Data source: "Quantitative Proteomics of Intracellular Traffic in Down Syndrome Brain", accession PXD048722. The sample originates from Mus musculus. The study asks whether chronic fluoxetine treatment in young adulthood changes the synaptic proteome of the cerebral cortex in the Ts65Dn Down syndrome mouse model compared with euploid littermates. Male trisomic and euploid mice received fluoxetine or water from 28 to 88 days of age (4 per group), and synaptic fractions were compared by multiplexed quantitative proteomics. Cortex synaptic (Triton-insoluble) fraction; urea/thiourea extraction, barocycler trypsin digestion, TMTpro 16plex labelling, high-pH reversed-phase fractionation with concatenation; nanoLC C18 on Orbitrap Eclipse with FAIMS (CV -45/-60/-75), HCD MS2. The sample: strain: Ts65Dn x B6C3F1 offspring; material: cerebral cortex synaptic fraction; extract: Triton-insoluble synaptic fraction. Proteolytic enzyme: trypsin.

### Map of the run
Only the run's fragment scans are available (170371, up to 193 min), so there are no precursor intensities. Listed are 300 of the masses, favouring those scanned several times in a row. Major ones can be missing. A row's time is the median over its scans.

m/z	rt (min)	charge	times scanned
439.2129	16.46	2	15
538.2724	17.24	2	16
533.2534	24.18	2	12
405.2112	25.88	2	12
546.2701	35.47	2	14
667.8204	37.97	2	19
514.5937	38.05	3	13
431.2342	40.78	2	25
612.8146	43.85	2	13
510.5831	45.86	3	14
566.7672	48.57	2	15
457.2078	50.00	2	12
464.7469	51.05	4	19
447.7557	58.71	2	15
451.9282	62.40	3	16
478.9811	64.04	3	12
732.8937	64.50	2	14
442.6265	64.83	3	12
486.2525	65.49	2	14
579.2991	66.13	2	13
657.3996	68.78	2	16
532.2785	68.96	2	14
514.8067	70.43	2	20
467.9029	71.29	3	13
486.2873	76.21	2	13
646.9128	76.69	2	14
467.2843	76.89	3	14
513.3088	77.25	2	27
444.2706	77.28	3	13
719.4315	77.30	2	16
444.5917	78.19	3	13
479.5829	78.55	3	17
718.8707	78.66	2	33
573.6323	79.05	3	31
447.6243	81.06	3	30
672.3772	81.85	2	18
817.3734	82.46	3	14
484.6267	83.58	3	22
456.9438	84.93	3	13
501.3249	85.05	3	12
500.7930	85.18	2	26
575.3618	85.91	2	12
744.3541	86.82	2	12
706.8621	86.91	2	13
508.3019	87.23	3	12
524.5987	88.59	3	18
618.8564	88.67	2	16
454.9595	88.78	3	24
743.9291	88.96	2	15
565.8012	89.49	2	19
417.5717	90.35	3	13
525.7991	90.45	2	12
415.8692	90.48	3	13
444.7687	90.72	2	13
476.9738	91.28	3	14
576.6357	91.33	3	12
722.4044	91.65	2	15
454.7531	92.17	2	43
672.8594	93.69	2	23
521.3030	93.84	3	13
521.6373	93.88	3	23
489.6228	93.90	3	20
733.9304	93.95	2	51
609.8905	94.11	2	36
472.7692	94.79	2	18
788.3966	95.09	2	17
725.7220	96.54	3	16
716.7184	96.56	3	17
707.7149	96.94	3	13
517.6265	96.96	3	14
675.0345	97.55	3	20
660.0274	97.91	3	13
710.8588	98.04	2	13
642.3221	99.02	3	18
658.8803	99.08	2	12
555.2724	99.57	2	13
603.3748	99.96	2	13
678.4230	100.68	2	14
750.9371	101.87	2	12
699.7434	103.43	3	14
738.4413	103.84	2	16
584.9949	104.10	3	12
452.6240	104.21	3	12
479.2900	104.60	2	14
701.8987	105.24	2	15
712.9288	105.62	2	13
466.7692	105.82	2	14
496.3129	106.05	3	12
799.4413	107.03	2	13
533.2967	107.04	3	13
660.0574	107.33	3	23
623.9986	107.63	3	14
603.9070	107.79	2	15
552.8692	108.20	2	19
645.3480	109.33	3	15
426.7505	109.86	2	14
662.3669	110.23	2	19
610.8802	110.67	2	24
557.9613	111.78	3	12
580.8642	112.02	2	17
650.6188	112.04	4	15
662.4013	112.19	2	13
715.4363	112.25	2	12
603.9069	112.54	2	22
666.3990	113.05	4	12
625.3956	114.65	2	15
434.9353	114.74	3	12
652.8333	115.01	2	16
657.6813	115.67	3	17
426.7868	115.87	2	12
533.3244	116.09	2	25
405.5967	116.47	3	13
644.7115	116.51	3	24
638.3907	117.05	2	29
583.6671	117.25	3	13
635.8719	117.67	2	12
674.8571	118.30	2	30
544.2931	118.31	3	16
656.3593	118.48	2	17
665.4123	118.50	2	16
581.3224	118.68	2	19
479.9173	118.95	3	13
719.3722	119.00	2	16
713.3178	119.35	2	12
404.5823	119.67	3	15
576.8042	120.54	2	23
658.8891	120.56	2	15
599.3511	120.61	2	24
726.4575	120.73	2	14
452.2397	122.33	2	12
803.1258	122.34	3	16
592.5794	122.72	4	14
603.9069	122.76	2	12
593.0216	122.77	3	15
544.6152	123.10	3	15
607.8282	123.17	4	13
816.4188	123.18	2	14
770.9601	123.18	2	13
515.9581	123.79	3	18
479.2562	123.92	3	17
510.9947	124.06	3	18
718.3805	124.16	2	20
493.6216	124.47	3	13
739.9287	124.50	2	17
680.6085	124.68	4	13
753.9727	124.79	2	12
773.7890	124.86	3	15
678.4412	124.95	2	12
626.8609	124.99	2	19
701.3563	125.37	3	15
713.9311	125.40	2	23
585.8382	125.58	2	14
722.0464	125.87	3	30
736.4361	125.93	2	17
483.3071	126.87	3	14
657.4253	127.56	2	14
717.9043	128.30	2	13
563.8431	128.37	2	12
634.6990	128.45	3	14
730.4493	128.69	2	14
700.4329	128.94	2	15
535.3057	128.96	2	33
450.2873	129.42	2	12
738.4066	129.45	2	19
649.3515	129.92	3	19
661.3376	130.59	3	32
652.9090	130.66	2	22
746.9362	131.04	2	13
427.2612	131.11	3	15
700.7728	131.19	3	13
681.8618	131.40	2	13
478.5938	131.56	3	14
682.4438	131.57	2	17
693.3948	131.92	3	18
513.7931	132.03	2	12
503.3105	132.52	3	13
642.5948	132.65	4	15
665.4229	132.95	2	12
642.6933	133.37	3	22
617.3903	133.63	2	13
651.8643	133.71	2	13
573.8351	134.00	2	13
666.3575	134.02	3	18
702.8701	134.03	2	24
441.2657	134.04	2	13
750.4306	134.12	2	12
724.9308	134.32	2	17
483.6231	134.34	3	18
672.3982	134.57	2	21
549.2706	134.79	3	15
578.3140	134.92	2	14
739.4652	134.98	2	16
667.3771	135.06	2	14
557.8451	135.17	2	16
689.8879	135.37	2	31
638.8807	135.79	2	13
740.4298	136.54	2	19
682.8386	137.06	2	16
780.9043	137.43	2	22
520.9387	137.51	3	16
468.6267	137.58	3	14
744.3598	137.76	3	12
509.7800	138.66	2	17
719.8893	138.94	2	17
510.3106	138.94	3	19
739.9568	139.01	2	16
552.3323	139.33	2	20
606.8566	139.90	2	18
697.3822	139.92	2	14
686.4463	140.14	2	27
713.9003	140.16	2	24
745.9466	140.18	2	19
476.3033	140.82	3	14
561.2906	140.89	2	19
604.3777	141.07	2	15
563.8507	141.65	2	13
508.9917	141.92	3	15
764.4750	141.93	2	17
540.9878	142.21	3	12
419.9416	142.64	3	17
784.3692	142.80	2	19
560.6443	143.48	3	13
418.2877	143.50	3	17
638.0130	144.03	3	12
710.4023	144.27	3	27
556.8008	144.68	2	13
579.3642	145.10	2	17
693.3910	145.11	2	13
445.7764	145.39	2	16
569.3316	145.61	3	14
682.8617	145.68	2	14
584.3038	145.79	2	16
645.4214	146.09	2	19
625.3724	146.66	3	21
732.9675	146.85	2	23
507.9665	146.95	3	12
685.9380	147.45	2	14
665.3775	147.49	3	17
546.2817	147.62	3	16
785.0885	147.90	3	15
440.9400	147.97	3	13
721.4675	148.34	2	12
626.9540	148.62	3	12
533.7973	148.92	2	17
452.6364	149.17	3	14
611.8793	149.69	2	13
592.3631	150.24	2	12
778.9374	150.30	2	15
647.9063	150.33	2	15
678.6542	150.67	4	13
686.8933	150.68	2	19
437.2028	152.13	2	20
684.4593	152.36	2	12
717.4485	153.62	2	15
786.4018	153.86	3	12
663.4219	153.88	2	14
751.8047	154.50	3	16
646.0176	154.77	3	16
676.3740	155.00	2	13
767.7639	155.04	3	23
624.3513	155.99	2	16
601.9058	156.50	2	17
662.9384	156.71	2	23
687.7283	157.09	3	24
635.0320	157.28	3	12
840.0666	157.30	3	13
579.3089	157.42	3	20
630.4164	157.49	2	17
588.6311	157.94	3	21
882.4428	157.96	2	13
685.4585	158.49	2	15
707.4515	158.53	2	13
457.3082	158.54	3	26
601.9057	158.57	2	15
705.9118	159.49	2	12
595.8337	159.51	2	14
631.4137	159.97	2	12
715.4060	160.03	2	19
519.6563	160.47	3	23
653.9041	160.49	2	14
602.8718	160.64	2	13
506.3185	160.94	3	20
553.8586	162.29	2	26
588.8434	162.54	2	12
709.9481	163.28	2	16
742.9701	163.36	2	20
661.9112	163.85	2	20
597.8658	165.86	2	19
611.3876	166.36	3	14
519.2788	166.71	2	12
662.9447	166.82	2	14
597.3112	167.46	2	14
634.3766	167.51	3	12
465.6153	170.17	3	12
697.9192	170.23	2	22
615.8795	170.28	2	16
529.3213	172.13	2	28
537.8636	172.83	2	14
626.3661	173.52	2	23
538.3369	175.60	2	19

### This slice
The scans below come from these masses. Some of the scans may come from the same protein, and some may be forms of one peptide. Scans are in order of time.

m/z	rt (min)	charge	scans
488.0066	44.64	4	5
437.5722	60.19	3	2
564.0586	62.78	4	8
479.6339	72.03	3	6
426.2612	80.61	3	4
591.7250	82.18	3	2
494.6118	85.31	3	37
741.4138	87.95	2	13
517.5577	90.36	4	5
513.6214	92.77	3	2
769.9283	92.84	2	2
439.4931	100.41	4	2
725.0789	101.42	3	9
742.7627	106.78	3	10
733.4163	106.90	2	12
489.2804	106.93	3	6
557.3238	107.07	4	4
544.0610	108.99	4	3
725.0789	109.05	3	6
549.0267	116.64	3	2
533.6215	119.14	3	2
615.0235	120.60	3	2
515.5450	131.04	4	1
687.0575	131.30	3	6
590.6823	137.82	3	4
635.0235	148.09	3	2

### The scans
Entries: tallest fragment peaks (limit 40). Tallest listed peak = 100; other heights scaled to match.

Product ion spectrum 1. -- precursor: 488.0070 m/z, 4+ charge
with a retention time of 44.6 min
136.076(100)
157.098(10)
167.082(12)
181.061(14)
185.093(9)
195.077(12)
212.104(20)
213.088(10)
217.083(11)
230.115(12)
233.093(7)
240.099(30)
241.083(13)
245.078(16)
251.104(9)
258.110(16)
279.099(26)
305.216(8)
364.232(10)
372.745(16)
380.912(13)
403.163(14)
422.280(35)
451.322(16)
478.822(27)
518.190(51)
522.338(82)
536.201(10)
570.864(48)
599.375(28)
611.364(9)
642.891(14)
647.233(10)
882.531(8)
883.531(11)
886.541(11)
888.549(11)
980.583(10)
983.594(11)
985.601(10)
What each peak is: y1 +K(tmtpro) (451.322), y3^2+ +HR (372.745), y4^2+ +V (422.280), y5^2+ +I (478.822), y6^2+ +S (522.338), y7^2+ +P (570.864), y7^3+ (380.912), y8^2+ +G (599.375), y9^2+ +S (642.891), b2 +QE (258.110), b4 +YD (536.201), y3-17^2+ (364.232), b2-18 (240.099), b2-17 (241.083), b3-18 (403.163), b4-18 (518.190), b5-18 (647.233), a2 (230.115), int. PS-28 (157.098), int. PS-18 (167.082), int. PS (185.093), int. ES (217.083), int. DE (245.078), int. YD-28 (251.104), int. YD (279.099), immonium Y (136.076), intact tag (305.216)
Sequence: QEYDESGPSIVHRK(tmtpro), probability 0.99
Source protein: Actin, cytoplasmic 2 (Actg1, P63260) (or a close relative)

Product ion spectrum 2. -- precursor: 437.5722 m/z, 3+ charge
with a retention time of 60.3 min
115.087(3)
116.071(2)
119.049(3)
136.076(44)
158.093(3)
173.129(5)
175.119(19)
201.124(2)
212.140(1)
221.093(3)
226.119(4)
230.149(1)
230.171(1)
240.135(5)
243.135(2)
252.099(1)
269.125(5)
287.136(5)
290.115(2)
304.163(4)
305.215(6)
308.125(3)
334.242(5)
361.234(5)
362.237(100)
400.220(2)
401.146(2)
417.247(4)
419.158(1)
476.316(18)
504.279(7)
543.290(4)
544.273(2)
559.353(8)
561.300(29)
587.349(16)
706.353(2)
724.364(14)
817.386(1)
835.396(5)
What each peak is: y1 +R (175.119), y2 +E (304.163), y3 +L (417.247), y4 +S (504.279), y5 +G (561.300), y6 +Y (724.364), b1 +(tmtpro)-G (362.237), b3 +PQ (587.349), y1-17 (158.093), y2-17 (287.136), y3-17 (400.220), y5-18 (543.290), y5-17 (544.273), y6-18 (706.353), y7-17 (835.396), a1 (334.242), a3 (559.353), int. SL-28 (173.129), int. SL (201.124), int. YG (221.093), int. PQ (226.119), int. LE (243.135), int. YGS-18 (290.115), int. YGS (308.125), immonium Y (136.076), intact tag (305.215)
Sequence: (tmtpro)-GPQYGSLER, probability 0.99
Source protein: Protein kinase C and casein kinase substrate in neurons protein 1 (Pacsin1, Q61644)

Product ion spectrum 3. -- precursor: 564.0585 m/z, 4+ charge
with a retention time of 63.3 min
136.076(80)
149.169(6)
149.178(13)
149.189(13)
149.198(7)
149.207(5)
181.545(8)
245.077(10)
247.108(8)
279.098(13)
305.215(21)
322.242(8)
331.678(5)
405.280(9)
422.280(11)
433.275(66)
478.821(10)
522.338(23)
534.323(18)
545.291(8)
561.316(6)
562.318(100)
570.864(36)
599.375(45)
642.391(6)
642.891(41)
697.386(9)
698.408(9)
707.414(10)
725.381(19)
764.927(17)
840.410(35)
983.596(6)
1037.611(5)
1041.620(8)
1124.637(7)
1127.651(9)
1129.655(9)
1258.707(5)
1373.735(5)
Compared with scan 1, the neutral mass is about 304.21 Da heavier. The peaks in common include scan 1's y4^2+, y5^2+, y6^2+, y7^2+, y8^2+ and y9^2+. Moved by the same mass: scan 1's b2 to 562.318, b4 to 840.410.
What each peak is: y4^2+ (422.280), y5^2+ +I (478.821), y6^2+ +S (522.338), y7^2+ +P (570.864), y8^2+ +G (599.375), y9^2+ +S (642.891), y10^2+ +E (707.414), y11^2+ +D (764.927), b1 +(tmtpro)-Q (433.275), b2 +E (562.318), b3 +Y (725.381), b4 +D (840.410), y10-18^2+ (698.408), b2-17 (545.291), a1 (405.280), a2 (534.323), a3 (697.386), int. DE (245.077), int. YD (279.098), immonium Y (136.076), intact tag (305.215)
Sequence: (tmtpro)-QEYDESGPSIVHRK(tmtpro), probability 0.99
Source protein: Actin, cytoplasmic 2 (Actg1, P63260) (or a close relative)

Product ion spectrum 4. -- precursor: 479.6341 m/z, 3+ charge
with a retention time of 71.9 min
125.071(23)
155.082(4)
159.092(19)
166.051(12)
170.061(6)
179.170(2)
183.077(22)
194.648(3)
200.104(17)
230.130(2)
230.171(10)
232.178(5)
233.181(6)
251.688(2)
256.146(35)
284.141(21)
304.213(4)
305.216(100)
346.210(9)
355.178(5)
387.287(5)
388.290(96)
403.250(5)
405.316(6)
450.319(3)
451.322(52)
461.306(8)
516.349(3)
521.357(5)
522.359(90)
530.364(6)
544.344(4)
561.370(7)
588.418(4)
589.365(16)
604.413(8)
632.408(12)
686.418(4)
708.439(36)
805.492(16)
What each peak is: y1 +K(tmtpro) (451.322), y2 +A (522.359), y3 +W (708.439), y4 +P (805.492), y4^2+ (403.250), b2 +AQ (200.104), b3 +K(tmtpro) (632.408), y3-17^2+ (346.210), b2-17 (183.077), a3 (604.413), int. PW-28 (256.146), int. PW (284.141), int. PWA (355.178), int. K(tmtpro)P (530.364), int. QK(tmtpro) (561.370), immonium W (159.092), intact tag (305.216)
Sequence: AQK(tmtpro)PWAK(tmtpro), probability 0.99
Source protein: Protein kinase C and casein kinase substrate in neurons protein 1 (Pacsin1, Q61644) (or a close relative)

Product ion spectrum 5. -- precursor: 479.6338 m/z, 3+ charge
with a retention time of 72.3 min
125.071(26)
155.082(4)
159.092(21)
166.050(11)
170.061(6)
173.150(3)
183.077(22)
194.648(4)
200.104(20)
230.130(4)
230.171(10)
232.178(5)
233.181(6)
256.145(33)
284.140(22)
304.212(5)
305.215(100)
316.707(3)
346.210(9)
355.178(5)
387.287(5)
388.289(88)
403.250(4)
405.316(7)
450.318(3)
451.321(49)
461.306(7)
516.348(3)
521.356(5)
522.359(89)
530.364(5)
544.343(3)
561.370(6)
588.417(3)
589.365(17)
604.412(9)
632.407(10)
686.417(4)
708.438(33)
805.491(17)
The same precursor as scan 4 and at about the same time. Recurring here: scan 4's b2, b3, y1, y2, y3, y4 and y4^2+.
What each peak is: y1 +K(tmtpro) (451.321), y2 +A (522.359), y3 +W (708.438), y4 +P (805.491), y4^2+ (403.250), b2 +AQ (200.104), b3 +K(tmtpro) (632.407), b3^2+ (316.707), y3-17^2+ (346.210), b2-17 (183.077), a3 (604.412), int. PW-28 (256.145), int. PW (284.140), int. PWA (355.178), int. K(tmtpro)P (530.364), int. QK(tmtpro) (561.370), immonium W (159.092), intact tag (305.215)
Sequence: AQK(tmtpro)PWAK(tmtpro), probability 0.98
Source protein: Protein kinase C and casein kinase substrate in neurons protein 1 (Pacsin1, Q61644) (or a close relative)

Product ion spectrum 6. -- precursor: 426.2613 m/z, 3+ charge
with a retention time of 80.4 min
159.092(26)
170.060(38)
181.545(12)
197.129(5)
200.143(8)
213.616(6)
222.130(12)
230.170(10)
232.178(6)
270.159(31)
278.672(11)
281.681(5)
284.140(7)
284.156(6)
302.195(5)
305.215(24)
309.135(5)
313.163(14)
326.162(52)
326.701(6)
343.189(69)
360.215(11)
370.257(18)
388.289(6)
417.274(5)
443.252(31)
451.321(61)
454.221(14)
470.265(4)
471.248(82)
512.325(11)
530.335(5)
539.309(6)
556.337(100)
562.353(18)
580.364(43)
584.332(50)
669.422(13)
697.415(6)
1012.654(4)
What each peak is: y1 +K(tmtpro) (451.321), y2 +E (580.364), b2 +WR (343.189), b3 +Q (471.248), b4 +L (584.332), b5 +I (697.415), y2-18 (562.353), y2-18^2+ (281.681), b2-17 (326.162), b3-17 (454.221), b4-17^2+ (284.156), a3 (443.252), a4 (556.337), a5 (669.422), immonium W (159.092), intact tag (305.215)
Sequence: WRQLIEK(tmtpro), probability 0.99
Source protein: Protein kinase C and casein kinase substrate in neurons protein 1 (Pacsin1, Q61644)

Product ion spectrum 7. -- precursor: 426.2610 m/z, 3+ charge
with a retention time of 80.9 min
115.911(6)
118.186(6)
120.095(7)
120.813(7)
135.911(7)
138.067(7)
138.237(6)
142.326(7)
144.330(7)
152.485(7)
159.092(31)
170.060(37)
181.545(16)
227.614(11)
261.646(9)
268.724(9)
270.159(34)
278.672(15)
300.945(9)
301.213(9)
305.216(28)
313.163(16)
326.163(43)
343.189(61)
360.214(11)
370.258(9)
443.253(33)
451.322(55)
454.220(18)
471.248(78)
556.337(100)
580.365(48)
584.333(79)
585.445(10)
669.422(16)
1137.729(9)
The same precursor as scan 6. Shared peaks include scan 6's b2, b3, b4, y1 and y2.
What each peak is: y1 +K(tmtpro) (451.322), y2 +E (580.365), b2 +WR (343.189), b3 +Q (471.248), b4 +L (584.333), b2-17 (326.163), b3-17 (454.220), b3-17^2+ (227.614), a3 (443.253), a4 (556.337), immonium W (159.092), intact tag (305.216)
Sequence: WRQLIEK(tmtpro), probability 0.99
Source protein: Protein kinase C and casein kinase substrate in neurons protein 1 (Pacsin1, Q61644)

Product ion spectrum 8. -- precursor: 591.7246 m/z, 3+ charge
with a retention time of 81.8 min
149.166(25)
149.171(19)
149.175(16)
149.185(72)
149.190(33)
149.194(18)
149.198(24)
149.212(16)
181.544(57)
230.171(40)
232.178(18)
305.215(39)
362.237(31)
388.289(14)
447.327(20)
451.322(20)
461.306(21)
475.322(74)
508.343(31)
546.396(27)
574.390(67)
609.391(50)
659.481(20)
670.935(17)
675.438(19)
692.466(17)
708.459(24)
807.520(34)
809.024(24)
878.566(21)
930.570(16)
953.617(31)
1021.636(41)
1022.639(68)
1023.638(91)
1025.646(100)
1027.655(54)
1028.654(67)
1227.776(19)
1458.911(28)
What each peak is: y1 +K(tmtpro) (451.322), y5 (930.570), y8 +IIA (1227.776), b2 +IK(tmtpro) (546.396), b3 +I (659.481), intact tag (305.215)
Sequence: IK(tmtpro)IIAPPERK(tmtpro), probability 0.55
Source protein: Actin, cytoplasmic 2 (Actg1, P63260) (or a close relative), if the peptide is right

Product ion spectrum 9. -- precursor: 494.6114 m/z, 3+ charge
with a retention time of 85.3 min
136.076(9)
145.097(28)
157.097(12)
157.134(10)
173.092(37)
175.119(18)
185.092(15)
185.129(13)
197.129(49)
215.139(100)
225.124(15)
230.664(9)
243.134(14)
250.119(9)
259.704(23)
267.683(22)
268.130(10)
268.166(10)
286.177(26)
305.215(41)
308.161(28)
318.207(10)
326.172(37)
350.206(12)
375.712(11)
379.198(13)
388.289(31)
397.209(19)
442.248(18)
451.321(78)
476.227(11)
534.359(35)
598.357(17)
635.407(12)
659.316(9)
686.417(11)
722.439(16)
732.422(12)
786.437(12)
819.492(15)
What each peak is: y1 +K(tmtpro) (451.321), y2 +M(ox) (598.357), y3^2+ +T (350.206), y4 +S (786.437), y5^2+ +P (442.248), b2 +EI (243.134), y2-64 (534.359), y3-64 (635.407), y3-64^2+ (318.207), y4-64 (722.439), y5-64 (819.492), b2-18 (225.124), b3-18 (326.172), b4-18 (397.209), a2 (215.139), int. ITA-18 (268.166), int. ITA (286.177), intact tag (305.215)
Sequence: EITALAPSTM(ox)K(tmtpro), probability 0.99
Source protein: Actin, cytoplasmic 2 (Actg1, P63260) (or a close relative)

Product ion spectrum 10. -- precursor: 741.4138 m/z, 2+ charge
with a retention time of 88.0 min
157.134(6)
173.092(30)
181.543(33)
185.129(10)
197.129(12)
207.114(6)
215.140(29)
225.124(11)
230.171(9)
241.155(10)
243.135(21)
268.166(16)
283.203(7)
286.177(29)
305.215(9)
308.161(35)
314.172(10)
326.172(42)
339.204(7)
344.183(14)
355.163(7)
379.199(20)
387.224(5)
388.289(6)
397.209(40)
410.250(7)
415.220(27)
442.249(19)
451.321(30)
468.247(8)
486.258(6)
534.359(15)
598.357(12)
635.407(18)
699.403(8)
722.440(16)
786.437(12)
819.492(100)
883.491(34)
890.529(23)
Same neutral mass as scan 9, at another charge, but 3 min later. The peaks in common include scan 9's b2, y1, y2, y4 and y5^2+.
What each peak is: y1 +K(tmtpro) (451.321), y2 +M(ox) (598.357), y3 +T (699.403), y4 +S (786.437), y5 +P (883.491), y5^2+ (442.249), b2 +EI (243.135), b3 +T (344.183), b4 +A (415.220), y2-64 (534.359), y3-64 (635.407), y4-64 (722.440), y5-64 (819.492), y5-64^2+ (410.250), y6-64 (890.529), b2-18 (225.124), b3-18 (326.172), b4-18 (397.209), a2 (215.140), a4 (387.224), int. ITA-18 (268.166), int. ITA (286.177), intact tag (305.215)
Sequence: EITALAPSTM(ox)K(tmtpro), probability 0.95
Source protein: Actin, cytoplasmic 2 (Actg1, P63260) (or a close relative)

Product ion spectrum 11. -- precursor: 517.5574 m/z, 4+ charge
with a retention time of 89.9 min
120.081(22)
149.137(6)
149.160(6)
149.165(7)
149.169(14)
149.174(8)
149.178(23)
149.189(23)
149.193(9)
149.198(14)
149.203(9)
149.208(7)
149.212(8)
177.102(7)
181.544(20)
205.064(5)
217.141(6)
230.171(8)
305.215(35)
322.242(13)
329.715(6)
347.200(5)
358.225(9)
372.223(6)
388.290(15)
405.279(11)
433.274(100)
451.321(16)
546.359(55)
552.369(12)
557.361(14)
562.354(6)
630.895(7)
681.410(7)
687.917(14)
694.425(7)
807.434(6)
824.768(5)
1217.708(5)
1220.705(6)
What each peak is: y1 +K(tmtpro) (451.321), y2 +T (552.369), y3 +E (681.410), y4^2+ +K(tmtpro) (557.361), y5^2+ +F (630.895), y7^2+ +GG (687.917), b1 +(tmtpro)-Q (433.274), b2 +I (546.359), b5 +M(ox)GG (807.434), a1 (405.279), int. M(ox)G (205.064), int. K(tmtpro)E (562.354), int. GGFK(tmtpro) (694.425), immonium F (120.081), intact tag (305.215)
Sequence: (tmtpro)-QIM(ox)GGFK(tmtpro)ETK(tmtpro), probability 0.99
Source protein: Protein kinase C and casein kinase substrate in neurons protein 1 (Pacsin1, Q61644)

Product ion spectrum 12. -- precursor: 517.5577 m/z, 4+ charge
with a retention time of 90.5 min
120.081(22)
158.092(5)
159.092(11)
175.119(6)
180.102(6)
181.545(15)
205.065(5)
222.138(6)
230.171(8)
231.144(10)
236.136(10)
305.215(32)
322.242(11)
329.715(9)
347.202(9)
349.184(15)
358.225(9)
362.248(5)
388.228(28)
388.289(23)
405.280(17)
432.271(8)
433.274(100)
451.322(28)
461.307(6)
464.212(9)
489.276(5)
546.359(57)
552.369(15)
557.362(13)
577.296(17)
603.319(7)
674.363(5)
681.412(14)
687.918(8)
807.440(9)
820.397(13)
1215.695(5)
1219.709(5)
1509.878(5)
The same precursor as scan 11. Recurring here: that scan's b1, b2, b5, y1, y2, y3, y4^2+ and y7^2+.
What each peak is: y1 +K(tmtpro) (451.322), y2 +T (552.369), y3 +E (681.412), y4^2+ +K(tmtpro) (557.362), y7^2+ +GGF (687.918), b1 +(tmtpro)-Q (433.274), b2 +I (546.359), b5 +M(ox)GG (807.440), a1 (405.280), int. M(ox)G (205.065), immonium F (120.081), intact tag (305.215)
Sequence: (tmtpro)-QIM(ox)GGFK(tmtpro)ETK(tmtpro), probability 0.99
Source protein: Protein kinase C and casein kinase substrate in neurons protein 1 (Pacsin1, Q61644)

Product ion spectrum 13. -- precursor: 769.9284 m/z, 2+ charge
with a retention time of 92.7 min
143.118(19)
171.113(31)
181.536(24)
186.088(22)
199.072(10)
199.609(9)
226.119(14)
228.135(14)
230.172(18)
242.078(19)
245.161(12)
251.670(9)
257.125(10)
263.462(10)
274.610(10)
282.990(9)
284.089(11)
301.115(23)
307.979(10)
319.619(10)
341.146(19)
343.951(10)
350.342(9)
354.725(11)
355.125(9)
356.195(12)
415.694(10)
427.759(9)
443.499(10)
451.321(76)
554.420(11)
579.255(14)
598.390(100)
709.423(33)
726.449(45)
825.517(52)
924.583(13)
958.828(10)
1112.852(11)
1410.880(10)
What each peak is: y1 +K(tmtpro) (451.321), y2 +F (598.390), y3 +Q (726.449), y4 +V (825.517), y5 +V (924.583), b2 +VA (171.113), b3 +G (228.135), b4 +Q (356.195), y3-17 (709.423), a2 (143.118), int. GQ (186.088), int. AGQ (257.125), int. GQD (301.115)
Sequence: VAGQDGSVVQFK(tmtpro), probability 0.99
Source protein: Small ubiquitin-related modifier 3 (Sumo3, Q9Z172) (or a close relative)

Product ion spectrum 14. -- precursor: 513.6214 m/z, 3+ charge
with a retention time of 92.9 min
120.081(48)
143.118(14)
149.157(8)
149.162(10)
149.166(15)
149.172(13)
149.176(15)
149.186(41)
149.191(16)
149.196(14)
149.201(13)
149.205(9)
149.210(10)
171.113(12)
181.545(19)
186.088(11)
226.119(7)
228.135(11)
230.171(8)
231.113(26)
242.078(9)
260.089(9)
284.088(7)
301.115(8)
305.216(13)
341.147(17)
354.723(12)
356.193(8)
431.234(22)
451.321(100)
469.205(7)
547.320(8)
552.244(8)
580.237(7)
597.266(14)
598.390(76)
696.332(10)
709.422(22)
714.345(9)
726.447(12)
Same neutral mass as scan 13, at another charge and at about the same time. Recurring here: scan 13's b2, b3, b4, y1, y2 and y3.
What each peak is: y1 +K(tmtpro) (451.321), y2 +F (598.390), y3 +Q (726.447), b2 +VA (171.113), b3 +G (228.135), b4 +Q (356.193), b8 (714.345), y3-17 (709.422), b7-18 (597.266), b8-18 (696.332), a2 (143.118), int. GQ (186.088), int. DGS-18 (242.078), int. DGS (260.089), int. GQD (301.115), immonium F (120.081), intact tag (305.216)
Sequence: VAGQDGSVVQFK(tmtpro), probability 0.99
Source protein: Small ubiquitin-related modifier 3 (Sumo3, Q9Z172) (or a close relative)

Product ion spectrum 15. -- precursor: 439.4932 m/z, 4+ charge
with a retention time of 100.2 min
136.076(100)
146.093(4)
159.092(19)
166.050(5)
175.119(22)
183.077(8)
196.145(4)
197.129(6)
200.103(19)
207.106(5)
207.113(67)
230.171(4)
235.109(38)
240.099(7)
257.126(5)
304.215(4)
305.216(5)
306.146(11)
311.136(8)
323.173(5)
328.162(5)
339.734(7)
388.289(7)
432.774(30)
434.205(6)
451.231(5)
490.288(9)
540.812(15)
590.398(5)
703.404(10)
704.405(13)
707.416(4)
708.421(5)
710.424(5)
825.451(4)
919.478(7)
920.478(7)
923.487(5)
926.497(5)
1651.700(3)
What each peak is: y1 +R (175.119), y2^2+ +K(tmtpro) (304.215), y3^2+ +A (339.734), y4^2+ +W (432.774), y5^2+ +D (490.288), y6^2+ +T (540.812), b2 +AY (235.109), b3 +A (306.146), b4 +Q (434.205), y2-17 (590.398), a2 (207.113), int. AQ (200.103), int. QQ (257.126), int. AQQ (328.162), immonium Y (136.076), immonium W (159.092), intact tag (305.216)
Sequence: AYAQQLTDWAK(tmtpro)R, probability 0.99
Source protein: Protein kinase C and casein kinase substrate in neurons protein 1 (Pacsin1, Q61644)

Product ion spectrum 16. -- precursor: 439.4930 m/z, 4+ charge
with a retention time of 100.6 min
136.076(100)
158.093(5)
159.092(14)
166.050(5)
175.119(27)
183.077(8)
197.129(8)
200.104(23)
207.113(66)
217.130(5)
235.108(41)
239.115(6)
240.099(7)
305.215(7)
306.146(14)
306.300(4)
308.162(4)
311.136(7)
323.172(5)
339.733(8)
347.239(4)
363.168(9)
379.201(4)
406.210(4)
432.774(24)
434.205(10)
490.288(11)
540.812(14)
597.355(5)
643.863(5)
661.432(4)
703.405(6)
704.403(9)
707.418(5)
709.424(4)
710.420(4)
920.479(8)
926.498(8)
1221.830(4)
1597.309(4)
Same precursor as scan 15 and at about the same time. Shared peaks include scan 15's b2, b3, b4, y1, y3^2+, y4^2+, y5^2+ and y6^2+.
What each peak is: y1 +R (175.119), y3^2+ +AK(tmtpro) (339.733), y4^2+ +W (432.774), y5^2+ +D (490.288), y6^2+ +T (540.812), y7^2+ +L (597.355), b2 +AY (235.108), b3 +A (306.146), b4 +Q (434.205), y1-17 (158.093), y3-17 (661.432), a2 (207.113), a4 (406.210), int. AQ (200.104), int. YAQ (363.168), immonium Y (136.076), immonium W (159.092), intact tag (305.215)
Sequence: AYAQQLTDWAK(tmtpro)R, probability 0.99
Source protein: Protein kinase C and casein kinase substrate in neurons protein 1 (Pacsin1, Q61644)

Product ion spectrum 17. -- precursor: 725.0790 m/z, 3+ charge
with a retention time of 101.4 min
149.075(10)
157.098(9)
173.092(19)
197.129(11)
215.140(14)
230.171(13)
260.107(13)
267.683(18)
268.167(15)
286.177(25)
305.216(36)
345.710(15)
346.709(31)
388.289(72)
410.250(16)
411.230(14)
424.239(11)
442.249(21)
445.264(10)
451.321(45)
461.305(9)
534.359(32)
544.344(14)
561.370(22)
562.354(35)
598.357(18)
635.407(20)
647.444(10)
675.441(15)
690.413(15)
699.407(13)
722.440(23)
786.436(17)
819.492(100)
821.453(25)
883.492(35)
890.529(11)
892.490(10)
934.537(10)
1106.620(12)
Relative to scan 10, this peptide measures about 691.40 Da heavier. Recurring here: that scan's y1, y2, y3, y4, y5 and y5^2+. Shifted by that mass: scan 10's b2 to 934.537 (b5 here), b4 to 1106.620 (b7 here).
What each peak is: y1 +K(tmtpro) (451.321), y2 +M(ox) (598.357), y3 +T (699.407), y4 +S (786.436), y5 +P (883.492), y5^2+ (442.249), b2 +MQ (260.107), b3^2+ +K(tmtpro) (346.709), b4 +E (821.453), b4^2+ (411.230), b5 +I (934.537), b7 +TA (1106.620), y2-64 (534.359), y3-64 (635.407), y4-64 (722.440), y5-64 (819.492), y5-64^2+ (410.250), y6-64 (890.529), int. ITA-18 (268.167), int. ITA (286.177), int. K(tmtpro)EI (675.441), int. QK(tmtpro)E (690.413), intact tag (305.216)
Sequence: MQK(tmtpro)EITALAPSTM(ox)K(tmtpro), probability 0.99
Source protein: Actin, cytoplasmic 2 (Actg1, P63260) (or a close relative)

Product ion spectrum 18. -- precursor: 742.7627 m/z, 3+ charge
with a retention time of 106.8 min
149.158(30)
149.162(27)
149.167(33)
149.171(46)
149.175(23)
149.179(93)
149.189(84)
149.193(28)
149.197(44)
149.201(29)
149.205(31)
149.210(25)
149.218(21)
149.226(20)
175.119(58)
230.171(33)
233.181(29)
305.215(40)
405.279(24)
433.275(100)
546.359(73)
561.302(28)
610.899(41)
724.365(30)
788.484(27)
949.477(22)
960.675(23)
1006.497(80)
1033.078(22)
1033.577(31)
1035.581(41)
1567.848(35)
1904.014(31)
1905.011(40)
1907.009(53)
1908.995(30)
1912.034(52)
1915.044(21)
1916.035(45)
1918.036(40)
Compared with scan 2, this peptide measures about 915.57 Da heavier. Recurring here: that scan's y1, y5 and y6.
What each peak is: y1 +R (175.119), y5 (561.302), y6 +Y (724.365), y8 +PQ (949.477), y9 +G (1006.497), y11 +EK(tmtpro) (1567.848), b1 +(tmtpro)-Q (433.275), b2 +L (546.359), b4 +IE (788.484), b5^2+ +K(tmtpro) (610.899), a1 (405.279), intact tag (305.215)
Sequence: (tmtpro)-QLIEK(tmtpro)GPQYGSLER, probability 0.99
Source protein: Protein kinase C and casein kinase substrate in neurons protein 1 (Pacsin1, Q61644)

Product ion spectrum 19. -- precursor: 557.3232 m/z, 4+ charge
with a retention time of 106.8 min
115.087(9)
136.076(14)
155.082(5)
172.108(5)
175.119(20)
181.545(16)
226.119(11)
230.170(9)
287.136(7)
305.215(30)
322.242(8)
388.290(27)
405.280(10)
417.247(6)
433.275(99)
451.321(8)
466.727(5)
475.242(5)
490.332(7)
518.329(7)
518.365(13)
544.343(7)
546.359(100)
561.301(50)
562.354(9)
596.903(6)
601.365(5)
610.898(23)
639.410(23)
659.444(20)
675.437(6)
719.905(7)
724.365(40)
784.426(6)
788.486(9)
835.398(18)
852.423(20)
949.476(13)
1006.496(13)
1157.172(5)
The same neutral mass as scan 18, in a different charge state and at about the same time. Recurring here: that scan's b2, b4, b5^2+, y1, y5, y6, y8 and y9.
What each peak is: y1 +R (175.119), y3 +LE (417.247), y5 +GS (561.301), y6 +Y (724.365), y7 +Q (852.423), y8 +P (949.476), y8^2+ (475.242), y9 +G (1006.496), y10^2+ +K(tmtpro) (719.905), y11^2+ +E (784.426), b1 +(tmtpro)-Q (433.275), b2 +L (546.359), b3 +I (659.444), b4 +E (788.486), b5^2+ +K(tmtpro) (610.898), b6^2+ +G (639.410), y2-17 (287.136), y7-17 (835.398), y8-17^2+ (466.727), a1 (405.280), a2 (518.365), int. GP (155.082), int. PQ (226.119), int. K(tmtpro)G (490.332), int. EK(tmtpro)-18 (544.343), int. EK(tmtpro) (562.354), int. IEK(tmtpro) (675.437), immonium Y (136.076), intact tag (305.215)
Sequence: (tmtpro)-QLIEK(tmtpro)GPQYGSLER, probability 0.99
Source protein: Protein kinase C and casein kinase substrate in neurons protein 1 (Pacsin1, Q61644)

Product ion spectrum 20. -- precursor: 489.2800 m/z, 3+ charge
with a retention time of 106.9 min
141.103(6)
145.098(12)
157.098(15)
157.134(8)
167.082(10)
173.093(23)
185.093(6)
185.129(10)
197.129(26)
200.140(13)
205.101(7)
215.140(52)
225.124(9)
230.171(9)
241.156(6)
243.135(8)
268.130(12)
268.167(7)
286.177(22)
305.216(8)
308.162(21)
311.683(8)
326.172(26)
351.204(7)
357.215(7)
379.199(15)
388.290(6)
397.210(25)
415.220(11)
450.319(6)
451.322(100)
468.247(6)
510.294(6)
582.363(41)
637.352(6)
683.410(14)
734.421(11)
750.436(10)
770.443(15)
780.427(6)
Relative to scan 9, this peptide measures about 15.99 Da lighter. Recurring here: scan 9's b2 and y1. Shifted by that mass: scan 9's y2 to 582.363, y4 to 770.443.
What each peak is: y1 +K(tmtpro) (451.322), y2 +M (582.363), y3 +T (683.410), y4 +S (770.443), b2 +EI (243.135), b4 +TA (415.220), b2-18 (225.124), b3-18 (326.172), b4-18 (397.210), b5-18 (510.294), a2 (215.140), int. TA-28 (145.098), int. PS-28 (157.098), int. AL-28 (157.134), int. PS-18 (167.082), int. TA (173.093), int. PS (185.093), int. AL (185.129), int. ITA-18 (268.167), int. ITA (286.177), int. TALA (357.215), intact tag (305.216)
Sequence: EITALAPSTMK(tmtpro), probability 0.99
Source protein: Actin, cytoplasmic 2 (Actg1, P63260) (or a close relative)

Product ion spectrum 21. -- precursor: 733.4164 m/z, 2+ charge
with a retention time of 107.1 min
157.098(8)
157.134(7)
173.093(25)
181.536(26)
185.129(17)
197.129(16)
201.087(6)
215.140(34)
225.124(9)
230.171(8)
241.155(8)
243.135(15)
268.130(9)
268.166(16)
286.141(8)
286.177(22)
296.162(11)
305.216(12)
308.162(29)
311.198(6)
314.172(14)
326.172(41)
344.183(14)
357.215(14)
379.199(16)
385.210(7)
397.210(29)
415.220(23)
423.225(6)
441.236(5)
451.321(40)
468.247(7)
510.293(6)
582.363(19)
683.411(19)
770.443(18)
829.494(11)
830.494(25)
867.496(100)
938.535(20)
The same neutral mass as scan 20, in a different charge state and at about the same time. Shared peaks include scan 20's b2, b4, y1, y2, y3 and y4.
What each peak is: y1 +K(tmtpro) (451.321), y2 +M (582.363), y3 +T (683.411), y4 +S (770.443), y5 +P (867.496), y6 +A (938.535), b2 +EI (243.135), b3 +T (344.183), b4 +A (415.220), b2-18 (225.124), b3-18 (326.172), b4-18 (397.210), b5-18 (510.293), a2 (215.140), int. AL-28 (157.134), int. TA (173.093), int. AL (185.129), int. PST-18 (268.130), int. ITA-18 (268.166), int. PST (286.141), int. ITA (286.177), int. TALA (357.215), intact tag (305.216)
Sequence: EITALAPSTMK(tmtpro), probability 0.99
Source protein: Actin, cytoplasmic 2 (Actg1, P63260) (or a close relative)

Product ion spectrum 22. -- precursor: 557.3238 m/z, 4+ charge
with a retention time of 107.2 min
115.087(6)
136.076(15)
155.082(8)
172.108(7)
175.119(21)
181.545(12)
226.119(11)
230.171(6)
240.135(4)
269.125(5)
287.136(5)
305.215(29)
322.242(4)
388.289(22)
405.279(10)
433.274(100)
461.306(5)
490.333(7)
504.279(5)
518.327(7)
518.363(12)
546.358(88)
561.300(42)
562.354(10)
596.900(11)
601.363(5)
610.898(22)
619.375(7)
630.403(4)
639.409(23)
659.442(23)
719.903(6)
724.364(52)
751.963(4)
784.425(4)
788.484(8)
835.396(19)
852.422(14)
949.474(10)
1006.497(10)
Same neutral mass as scan 18, at another charge and at about the same time. Recurring here: that scan's b2, b4, b5^2+, y1, y5, y6, y8 and y9.
What each peak is: y1 +R (175.119), y4 +SLE (504.279), y5 +G (561.300), y6 +Y (724.364), y7 +Q (852.422), y8 +P (949.474), y9 +G (1006.497), y10^2+ +K(tmtpro) (719.903), y11^2+ +E (784.425), b1 +(tmtpro)-Q (433.274), b2 +L (546.358), b3 +I (659.442), b4 +E (788.484), b5^2+ +K(tmtpro) (610.898), b6^2+ +G (639.409), b8^2+ +PQ (751.963), y2-17 (287.136), y7-17 (835.396), b6-18^2+ (630.403), a1 (405.279), a2 (518.363), int. GP (155.082), int. PQ (226.119), int. K(tmtpro)G (490.333), int. EK(tmtpro) (562.354), int. EK(tmtpro)G-18 (601.363), int. EK(tmtpro)G (619.375), immonium Y (136.076), intact tag (305.215)
Sequence: (tmtpro)-QLIEK(tmtpro)GPQYGSLER, probability 0.99
Source protein: Protein kinase C and casein kinase substrate in neurons protein 1 (Pacsin1, Q61644)

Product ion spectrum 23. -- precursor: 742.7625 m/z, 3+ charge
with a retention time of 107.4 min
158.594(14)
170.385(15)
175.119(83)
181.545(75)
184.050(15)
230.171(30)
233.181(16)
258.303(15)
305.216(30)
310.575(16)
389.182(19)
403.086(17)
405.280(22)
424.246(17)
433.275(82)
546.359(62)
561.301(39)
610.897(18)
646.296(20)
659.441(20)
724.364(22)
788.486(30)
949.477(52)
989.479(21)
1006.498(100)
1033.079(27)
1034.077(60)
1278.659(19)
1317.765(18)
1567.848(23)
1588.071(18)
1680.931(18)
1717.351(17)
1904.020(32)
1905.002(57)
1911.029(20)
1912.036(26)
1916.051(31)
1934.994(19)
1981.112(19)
The same neutral mass as scan 22, at another charge and at about the same time. Recurring here: scan 22's b3, b4, b5^2+, y1, y5, y6, y8 and y9.
What each peak is: y1 +R (175.119), y5 (561.301), y6 +Y (724.364), y8 +PQ (949.477), y9 +G (1006.498), y11 +EK(tmtpro) (1567.848), y12 +I (1680.931), b1 +(tmtpro)-Q (433.275), b2 +L (546.359), b3 +I (659.441), b4 +E (788.486), b5^2+ +K(tmtpro) (610.897), y9-17 (989.479), a1 (405.280), int. PQY (389.182), intact tag (305.216)
Sequence: (tmtpro)-QLIEK(tmtpro)GPQYGSLER, probability 0.99
Source protein: Protein kinase C and casein kinase substrate in neurons protein 1 (Pacsin1, Q61644)

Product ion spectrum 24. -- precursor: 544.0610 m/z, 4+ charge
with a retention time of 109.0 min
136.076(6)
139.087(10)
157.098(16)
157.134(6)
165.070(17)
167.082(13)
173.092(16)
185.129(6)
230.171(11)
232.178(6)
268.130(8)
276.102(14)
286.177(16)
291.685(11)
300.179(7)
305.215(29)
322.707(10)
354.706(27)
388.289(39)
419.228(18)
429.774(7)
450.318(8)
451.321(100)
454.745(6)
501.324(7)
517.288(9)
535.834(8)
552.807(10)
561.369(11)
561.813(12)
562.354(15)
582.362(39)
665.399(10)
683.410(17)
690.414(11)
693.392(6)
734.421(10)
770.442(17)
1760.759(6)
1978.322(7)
Against scan 21, the neutral mass is about 707.40 Da heavier. The peaks in common include that scan's y1, y2, y3 and y4.
What each peak is: y1 +K(tmtpro) (451.321), y2 +M (582.362), y2^2+ (291.685), y3 +T (683.410), y4 +S (770.442), b2 +M(ox)Q (276.102), b3^2+ +K(tmtpro) (354.706), b4^2+ +E (419.228), b7^2+ +ITA (561.813), y3-18 (665.399), b6-18^2+ (517.288), b7-18^2+ (552.807), b10-18^2+ (693.392), int. AL-28 (157.134), int. TA (173.092), int. AL (185.129), int. ITA (286.177), int. QK(tmtpro) (561.369), int. K(tmtpro)E (562.354), int. QK(tmtpro)E (690.414), intact tag (305.215)
Sequence: M(ox)QK(tmtpro)EITALAPSTMK(tmtpro), probability 0.99
Source protein: Actin, cytoplasmic 2 (Actg1, P63260) (or a close relative)

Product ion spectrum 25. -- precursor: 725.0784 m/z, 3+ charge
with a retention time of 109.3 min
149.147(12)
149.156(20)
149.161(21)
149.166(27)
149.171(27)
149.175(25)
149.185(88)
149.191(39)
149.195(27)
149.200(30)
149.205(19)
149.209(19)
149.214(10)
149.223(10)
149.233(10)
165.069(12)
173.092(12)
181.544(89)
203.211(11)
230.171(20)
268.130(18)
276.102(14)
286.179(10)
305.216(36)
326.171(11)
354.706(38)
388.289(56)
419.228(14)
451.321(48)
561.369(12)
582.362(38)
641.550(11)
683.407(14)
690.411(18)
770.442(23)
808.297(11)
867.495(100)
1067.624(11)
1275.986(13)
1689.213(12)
Same neutral mass as scan 24, in a different charge state and at about the same time. The peaks in common include that scan's b2, b3^2+, b4^2+, y1, y2, y3 and y4.
What each peak is: y1 +K(tmtpro) (451.321), y2 +M (582.362), y3 +T (683.407), y4 +S (770.442), y5 +P (867.495), b2 +M(ox)Q (276.102), b3^2+ +K(tmtpro) (354.706), b4^2+ +E (419.228), int. ITA (286.179), int. QK(tmtpro)E (690.411), intact tag (305.216)
Sequence: M(ox)QK(tmtpro)EITALAPSTMK(tmtpro), probability 0.99
Source protein: Actin, cytoplasmic 2 (Actg1, P63260) (or a close relative)

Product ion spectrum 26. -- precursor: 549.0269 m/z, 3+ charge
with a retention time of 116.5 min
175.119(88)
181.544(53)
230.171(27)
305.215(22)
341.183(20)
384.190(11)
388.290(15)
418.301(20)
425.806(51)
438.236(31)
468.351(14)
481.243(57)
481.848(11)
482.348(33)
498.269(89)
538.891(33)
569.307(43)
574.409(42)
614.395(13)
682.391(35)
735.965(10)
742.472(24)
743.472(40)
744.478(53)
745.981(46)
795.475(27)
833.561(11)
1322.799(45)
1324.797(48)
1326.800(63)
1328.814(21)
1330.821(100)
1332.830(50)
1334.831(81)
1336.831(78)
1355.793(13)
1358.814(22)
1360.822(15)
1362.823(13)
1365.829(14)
What each peak is: y1 +R (175.119), y4 +PPE (498.269), y5 +A (569.307), y6 +I (682.391), y7 +I (795.475), y8^2+ +K(tmtpro) (614.395), b1 +(tmtpro)-I (418.301), b2^2+ +K(tmtpro) (425.806), b3^2+ +I (482.348), b4^2+ +I (538.891), b5^2+ +A (574.409), y3-17 (384.190), y4-17 (481.243), intact tag (305.215)
Sequence: (tmtpro)-IK(tmtpro)IIAPPER, probability 0.99
Source protein: Actin, cytoplasmic 2 (Actg1, P63260) (or a close relative)

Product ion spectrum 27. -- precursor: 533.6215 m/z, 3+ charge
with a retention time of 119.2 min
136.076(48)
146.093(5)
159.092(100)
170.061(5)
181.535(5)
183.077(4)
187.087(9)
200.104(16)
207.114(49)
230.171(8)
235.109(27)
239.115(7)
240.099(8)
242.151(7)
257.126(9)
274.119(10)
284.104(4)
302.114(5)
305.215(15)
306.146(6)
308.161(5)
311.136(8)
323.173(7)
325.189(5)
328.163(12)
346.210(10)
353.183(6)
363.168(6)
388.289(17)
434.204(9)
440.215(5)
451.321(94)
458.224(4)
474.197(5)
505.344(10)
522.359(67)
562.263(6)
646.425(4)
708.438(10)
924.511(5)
Relative to scan 16, this peptide measures about 156.10 Da lighter. Shared peaks include scan 16's b2, b3 and b4.
What each peak is: y1 +K(tmtpro) (451.321), y2 +A (522.359), y3 +W (708.438), y5 +TD (924.511), b2 +AY (235.109), b3 +A (306.146), b4 +Q (434.204), b5 +Q (562.263), y3-17^2+ (346.210), a2 (207.114), int. AQ (200.104), int. QL (242.151), int. QQ (257.126), int. DW-28 (274.119), int. DW (302.114), int. AQQ (328.163), int. YAQ (363.168), int. QLTD (458.224), int. TDWA (474.197), immonium Y (136.076), immonium W (159.092), intact tag (305.215)
Sequence: AYAQQLTDWAK(tmtpro), probability 0.99
Source protein: Protein kinase C and casein kinase substrate in neurons protein 1 (Pacsin1, Q61644)

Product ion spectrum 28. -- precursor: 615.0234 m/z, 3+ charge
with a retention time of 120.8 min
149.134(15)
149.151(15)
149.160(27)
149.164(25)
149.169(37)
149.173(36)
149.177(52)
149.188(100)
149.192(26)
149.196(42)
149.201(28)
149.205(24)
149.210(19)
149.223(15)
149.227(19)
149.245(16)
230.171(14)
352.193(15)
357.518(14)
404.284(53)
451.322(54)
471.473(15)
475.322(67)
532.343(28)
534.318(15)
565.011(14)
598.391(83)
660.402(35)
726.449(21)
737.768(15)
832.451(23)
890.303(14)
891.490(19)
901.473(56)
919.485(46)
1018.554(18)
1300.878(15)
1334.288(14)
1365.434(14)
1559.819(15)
Relative to scan 14, this peptide measures about 304.21 Da heavier. Recurring here: scan 14's y1, y2 and y3. Shifted by that mass: scan 14's b2 to 475.322, b3 to 532.343, b4 to 660.402, b8 to 1018.554.
What each peak is: y1 +K(tmtpro) (451.322), y2 +F (598.391), y3 +Q (726.449), b1 +(tmtpro)-V (404.284), b2 +A (475.322), b3 +G (532.343), b4 +Q (660.402), b6 +DG (832.451), b7 +S (919.485), b8 +V (1018.554), b7-18 (901.473), a7 (891.490)
Sequence: (tmtpro)-VAGQDGSVVQFK(tmtpro), probability 0.99
Source protein: Small ubiquitin-related modifier 3 (Sumo3, Q9Z172) (or a close relative)

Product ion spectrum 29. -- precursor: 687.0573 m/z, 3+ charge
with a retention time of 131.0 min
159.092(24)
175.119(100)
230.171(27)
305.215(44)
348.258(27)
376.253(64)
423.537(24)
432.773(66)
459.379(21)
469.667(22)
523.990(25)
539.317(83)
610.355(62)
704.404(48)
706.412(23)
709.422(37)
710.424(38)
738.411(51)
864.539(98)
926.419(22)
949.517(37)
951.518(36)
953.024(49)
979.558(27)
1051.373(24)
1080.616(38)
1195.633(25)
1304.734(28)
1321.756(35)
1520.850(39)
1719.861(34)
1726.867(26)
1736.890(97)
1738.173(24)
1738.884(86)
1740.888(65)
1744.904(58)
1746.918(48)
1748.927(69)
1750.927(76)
Relative to scan 15, this peptide measures about 304.21 Da heavier. Recurring here: scan 15's y1 and y4^2+. Moved by the same mass: scan 15's b2 to 539.317, b3 to 610.355, b4 to 738.411.
What each peak is: y1 +R (175.119), y4 +WAK(tmtpro) (864.539), y4^2+ (432.773), y8 (1321.756), y10 +AQ (1520.850), b1 +(tmtpro)-A (376.253), b2 +Y (539.317), b3 +A (610.355), b4 +Q (738.411), b6 +QL (979.558), b8 +TD (1195.633), y8-17 (1304.734), a1 (348.258), immonium W (159.092), intact tag (305.215)
Sequence: (tmtpro)-AYAQQLTDWAK(tmtpro)R, probability 0.99
Source protein: Protein kinase C and casein kinase substrate in neurons protein 1 (Pacsin1, Q61644)

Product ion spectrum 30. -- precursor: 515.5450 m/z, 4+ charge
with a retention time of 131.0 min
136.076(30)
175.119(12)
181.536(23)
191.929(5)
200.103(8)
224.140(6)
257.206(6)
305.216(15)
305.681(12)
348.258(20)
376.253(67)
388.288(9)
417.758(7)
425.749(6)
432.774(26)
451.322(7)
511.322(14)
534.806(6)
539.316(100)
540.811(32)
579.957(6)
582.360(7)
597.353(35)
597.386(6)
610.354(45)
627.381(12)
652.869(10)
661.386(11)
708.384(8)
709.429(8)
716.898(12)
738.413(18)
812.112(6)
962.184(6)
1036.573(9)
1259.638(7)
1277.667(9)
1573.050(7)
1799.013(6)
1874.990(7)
The same neutral mass as scan 29, in a different charge state and at about the same time. Recurring here: that scan's b1, b2, b3, b4, y1 and y4^2+.
What each peak is: y1 +R (175.119), y4^2+ +WAK(tmtpro) (432.774), y6^2+ +TD (540.811), y7^2+ +L (597.353), y8^2+ +Q (661.386), b1 +(tmtpro)-A (376.253), b2 +Y (539.316), b3 +A (610.354), b4 +Q (738.413), y8-17^2+ (652.869), y9-17^2+ (716.898), a1 (348.258), a2 (511.322), a3 (582.360), int. AQ (200.103), immonium Y (136.076), intact tag (305.216)
Sequence: (tmtpro)-AYAQQLTDWAK(tmtpro)R, probability 0.99
Source protein: Protein kinase C and casein kinase substrate in neurons protein 1 (Pacsin1, Q61644)

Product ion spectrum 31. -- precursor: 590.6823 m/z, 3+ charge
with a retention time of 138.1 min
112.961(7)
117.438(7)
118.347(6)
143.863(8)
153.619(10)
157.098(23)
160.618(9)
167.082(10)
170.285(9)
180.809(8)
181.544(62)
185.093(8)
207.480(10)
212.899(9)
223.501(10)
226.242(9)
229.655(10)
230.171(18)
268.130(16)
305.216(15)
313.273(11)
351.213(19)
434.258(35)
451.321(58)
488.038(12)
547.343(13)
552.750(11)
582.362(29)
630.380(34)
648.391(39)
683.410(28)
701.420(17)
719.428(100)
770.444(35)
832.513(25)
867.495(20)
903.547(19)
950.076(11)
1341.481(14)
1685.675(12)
Relative to scan 21, the neutral mass is about 304.21 Da heavier. Shared peaks include that scan's y1, y2, y3, y4 and y5. Moved by the same mass: scan 21's b2 to 547.343, b3 to 648.391, b4 to 719.428.
What each peak is: y1 +K(tmtpro) (451.321), y2 +M (582.362), y3 +T (683.410), y4 +S (770.444), y5 +P (867.495), b1 +(tmtpro)-E (434.258), b2 +I (547.343), b3 +T (648.391), b4 +A (719.428), b5 +L (832.513), b6 +A (903.547), b3-18 (630.380), b4-18 (701.420), int. PS-28 (157.098), int. PS-18 (167.082), int. PS (185.093), intact tag (305.216)
Sequence: (tmtpro)-EITALAPSTMK(tmtpro), probability 0.99
Source protein: Actin, cytoplasmic 2 (Actg1, P63260) (or a close relative)

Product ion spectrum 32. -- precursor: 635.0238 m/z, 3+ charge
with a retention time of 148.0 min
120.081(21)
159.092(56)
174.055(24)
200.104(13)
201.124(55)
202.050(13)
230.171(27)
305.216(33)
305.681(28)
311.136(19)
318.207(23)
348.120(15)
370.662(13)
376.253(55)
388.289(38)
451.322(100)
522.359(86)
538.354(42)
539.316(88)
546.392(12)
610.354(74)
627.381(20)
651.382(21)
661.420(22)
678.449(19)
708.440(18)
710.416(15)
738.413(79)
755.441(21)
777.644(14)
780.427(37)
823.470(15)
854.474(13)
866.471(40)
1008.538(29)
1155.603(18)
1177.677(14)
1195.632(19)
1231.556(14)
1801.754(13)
Compared with scan 27, this peptide measures about 304.21 Da heavier. The peaks in common include that scan's y1, y2 and y3. Shifted by that mass: scan 27's b2 to 539.316, b3 to 610.354, b4 to 738.413, b5 to 866.471.
What each peak is: y1 +K(tmtpro) (451.322), y2 +A (522.359), y3 +W (708.440), y4 +D (823.470), b1 +(tmtpro)-A (376.253), b2 +Y (539.316), b3 +A (610.354), b4 +Q (738.413), b5 +Q (866.471), b8 +LTD (1195.632), a4 (710.416), int. AQ (200.104), immonium W (159.092), intact tag (305.216)
Sequence: (tmtpro)-AYAQQLTDWAK(tmtpro), probability 0.99
Source protein: Protein kinase C and casein kinase substrate in neurons protein 1 (Pacsin1, Q61644)

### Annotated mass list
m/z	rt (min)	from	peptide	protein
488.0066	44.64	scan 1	QEYDESGPSIVHRK(tmtpro)	Actg1 (or a close relative)
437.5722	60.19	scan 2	(tmtpro)-GPQYGSLER	Pacsin1
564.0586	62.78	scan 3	(tmtpro)-QEYDESGPSIVHRK(tmtpro)	Actg1 (or a close relative)
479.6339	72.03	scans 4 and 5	AQK(tmtpro)PWAK(tmtpro)	Pacsin1 (or a close relative)
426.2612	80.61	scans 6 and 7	WRQLIEK(tmtpro)	Pacsin1
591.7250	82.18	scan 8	IK(tmtpro)IIAPPERK(tmtpro) (uncertain)	Actg1 (or a close relative), if the peptide is right
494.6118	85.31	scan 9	EITALAPSTM(ox)K(tmtpro)	Actg1 (or a close relative)
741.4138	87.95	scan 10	EITALAPSTM(ox)K(tmtpro)	Actg1 (or a close relative)
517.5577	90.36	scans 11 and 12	(tmtpro)-QIM(ox)GGFK(tmtpro)ETK(tmtpro)	Pacsin1
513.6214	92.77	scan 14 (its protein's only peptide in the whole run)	VAGQDGSVVQFK(tmtpro)	Sumo3 (or a close relative) (rests on one peptide)
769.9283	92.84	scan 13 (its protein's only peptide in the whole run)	VAGQDGSVVQFK(tmtpro)	Sumo3 (or a close relative) (rests on one peptide)
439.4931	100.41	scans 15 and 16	AYAQQLTDWAK(tmtpro)R	Pacsin1
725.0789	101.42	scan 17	MQK(tmtpro)EITALAPSTM(ox)K(tmtpro)	Actg1 (or a close relative)
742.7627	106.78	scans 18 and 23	(tmtpro)-QLIEK(tmtpro)GPQYGSLER	Pacsin1
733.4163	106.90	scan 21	EITALAPSTMK(tmtpro)	Actg1 (or a close relative)
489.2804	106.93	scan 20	EITALAPSTMK(tmtpro)	Actg1 (or a close relative)
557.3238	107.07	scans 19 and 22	(tmtpro)-QLIEK(tmtpro)GPQYGSLER	Pacsin1
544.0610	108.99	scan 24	M(ox)QK(tmtpro)EITALAPSTMK(tmtpro)	Actg1 (or a close relative)
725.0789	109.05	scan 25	M(ox)QK(tmtpro)EITALAPSTMK(tmtpro)	Actg1 (or a close relative)
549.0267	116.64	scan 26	(tmtpro)-IK(tmtpro)IIAPPER	Actg1 (or a close relative)
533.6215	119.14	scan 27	AYAQQLTDWAK(tmtpro)	Pacsin1
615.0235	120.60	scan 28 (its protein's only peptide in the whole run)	(tmtpro)-VAGQDGSVVQFK(tmtpro)	Sumo3 (or a close relative) (rests on one peptide)
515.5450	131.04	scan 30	(tmtpro)-AYAQQLTDWAK(tmtpro)R	Pacsin1
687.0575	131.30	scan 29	(tmtpro)-AYAQQLTDWAK(tmtpro)R	Pacsin1
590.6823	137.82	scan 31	(tmtpro)-EITALAPSTMK(tmtpro)	Actg1 (or a close relative)
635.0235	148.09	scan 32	(tmtpro)-AYAQQLTDWAK(tmtpro)	Pacsin1

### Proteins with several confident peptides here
- Scans 1, 3, 9, 10, 17, 20, 21, 24, 25, 26 and 31: 4 peptides of Actin, cytoplasmic 2 (Actg1, P63260). These scans cover residues 313-335 and 360-373 of its 375 residues. Each could also come from a close relative. Scan 8 may belong here too.
- Scans 2, 4, 5, 6, 7, 11, 12, 15, 16, 18, 19, 22, 23, 27, 29, 30 and 32: 7 peptides of Protein kinase C and casein kinase substrate in neurons protein 1 (Pacsin1, Q61644). These scans cover residues 52-79, 121-130 and 139-145 of its 441 residues. 1 of the peptides could also come from a close relative.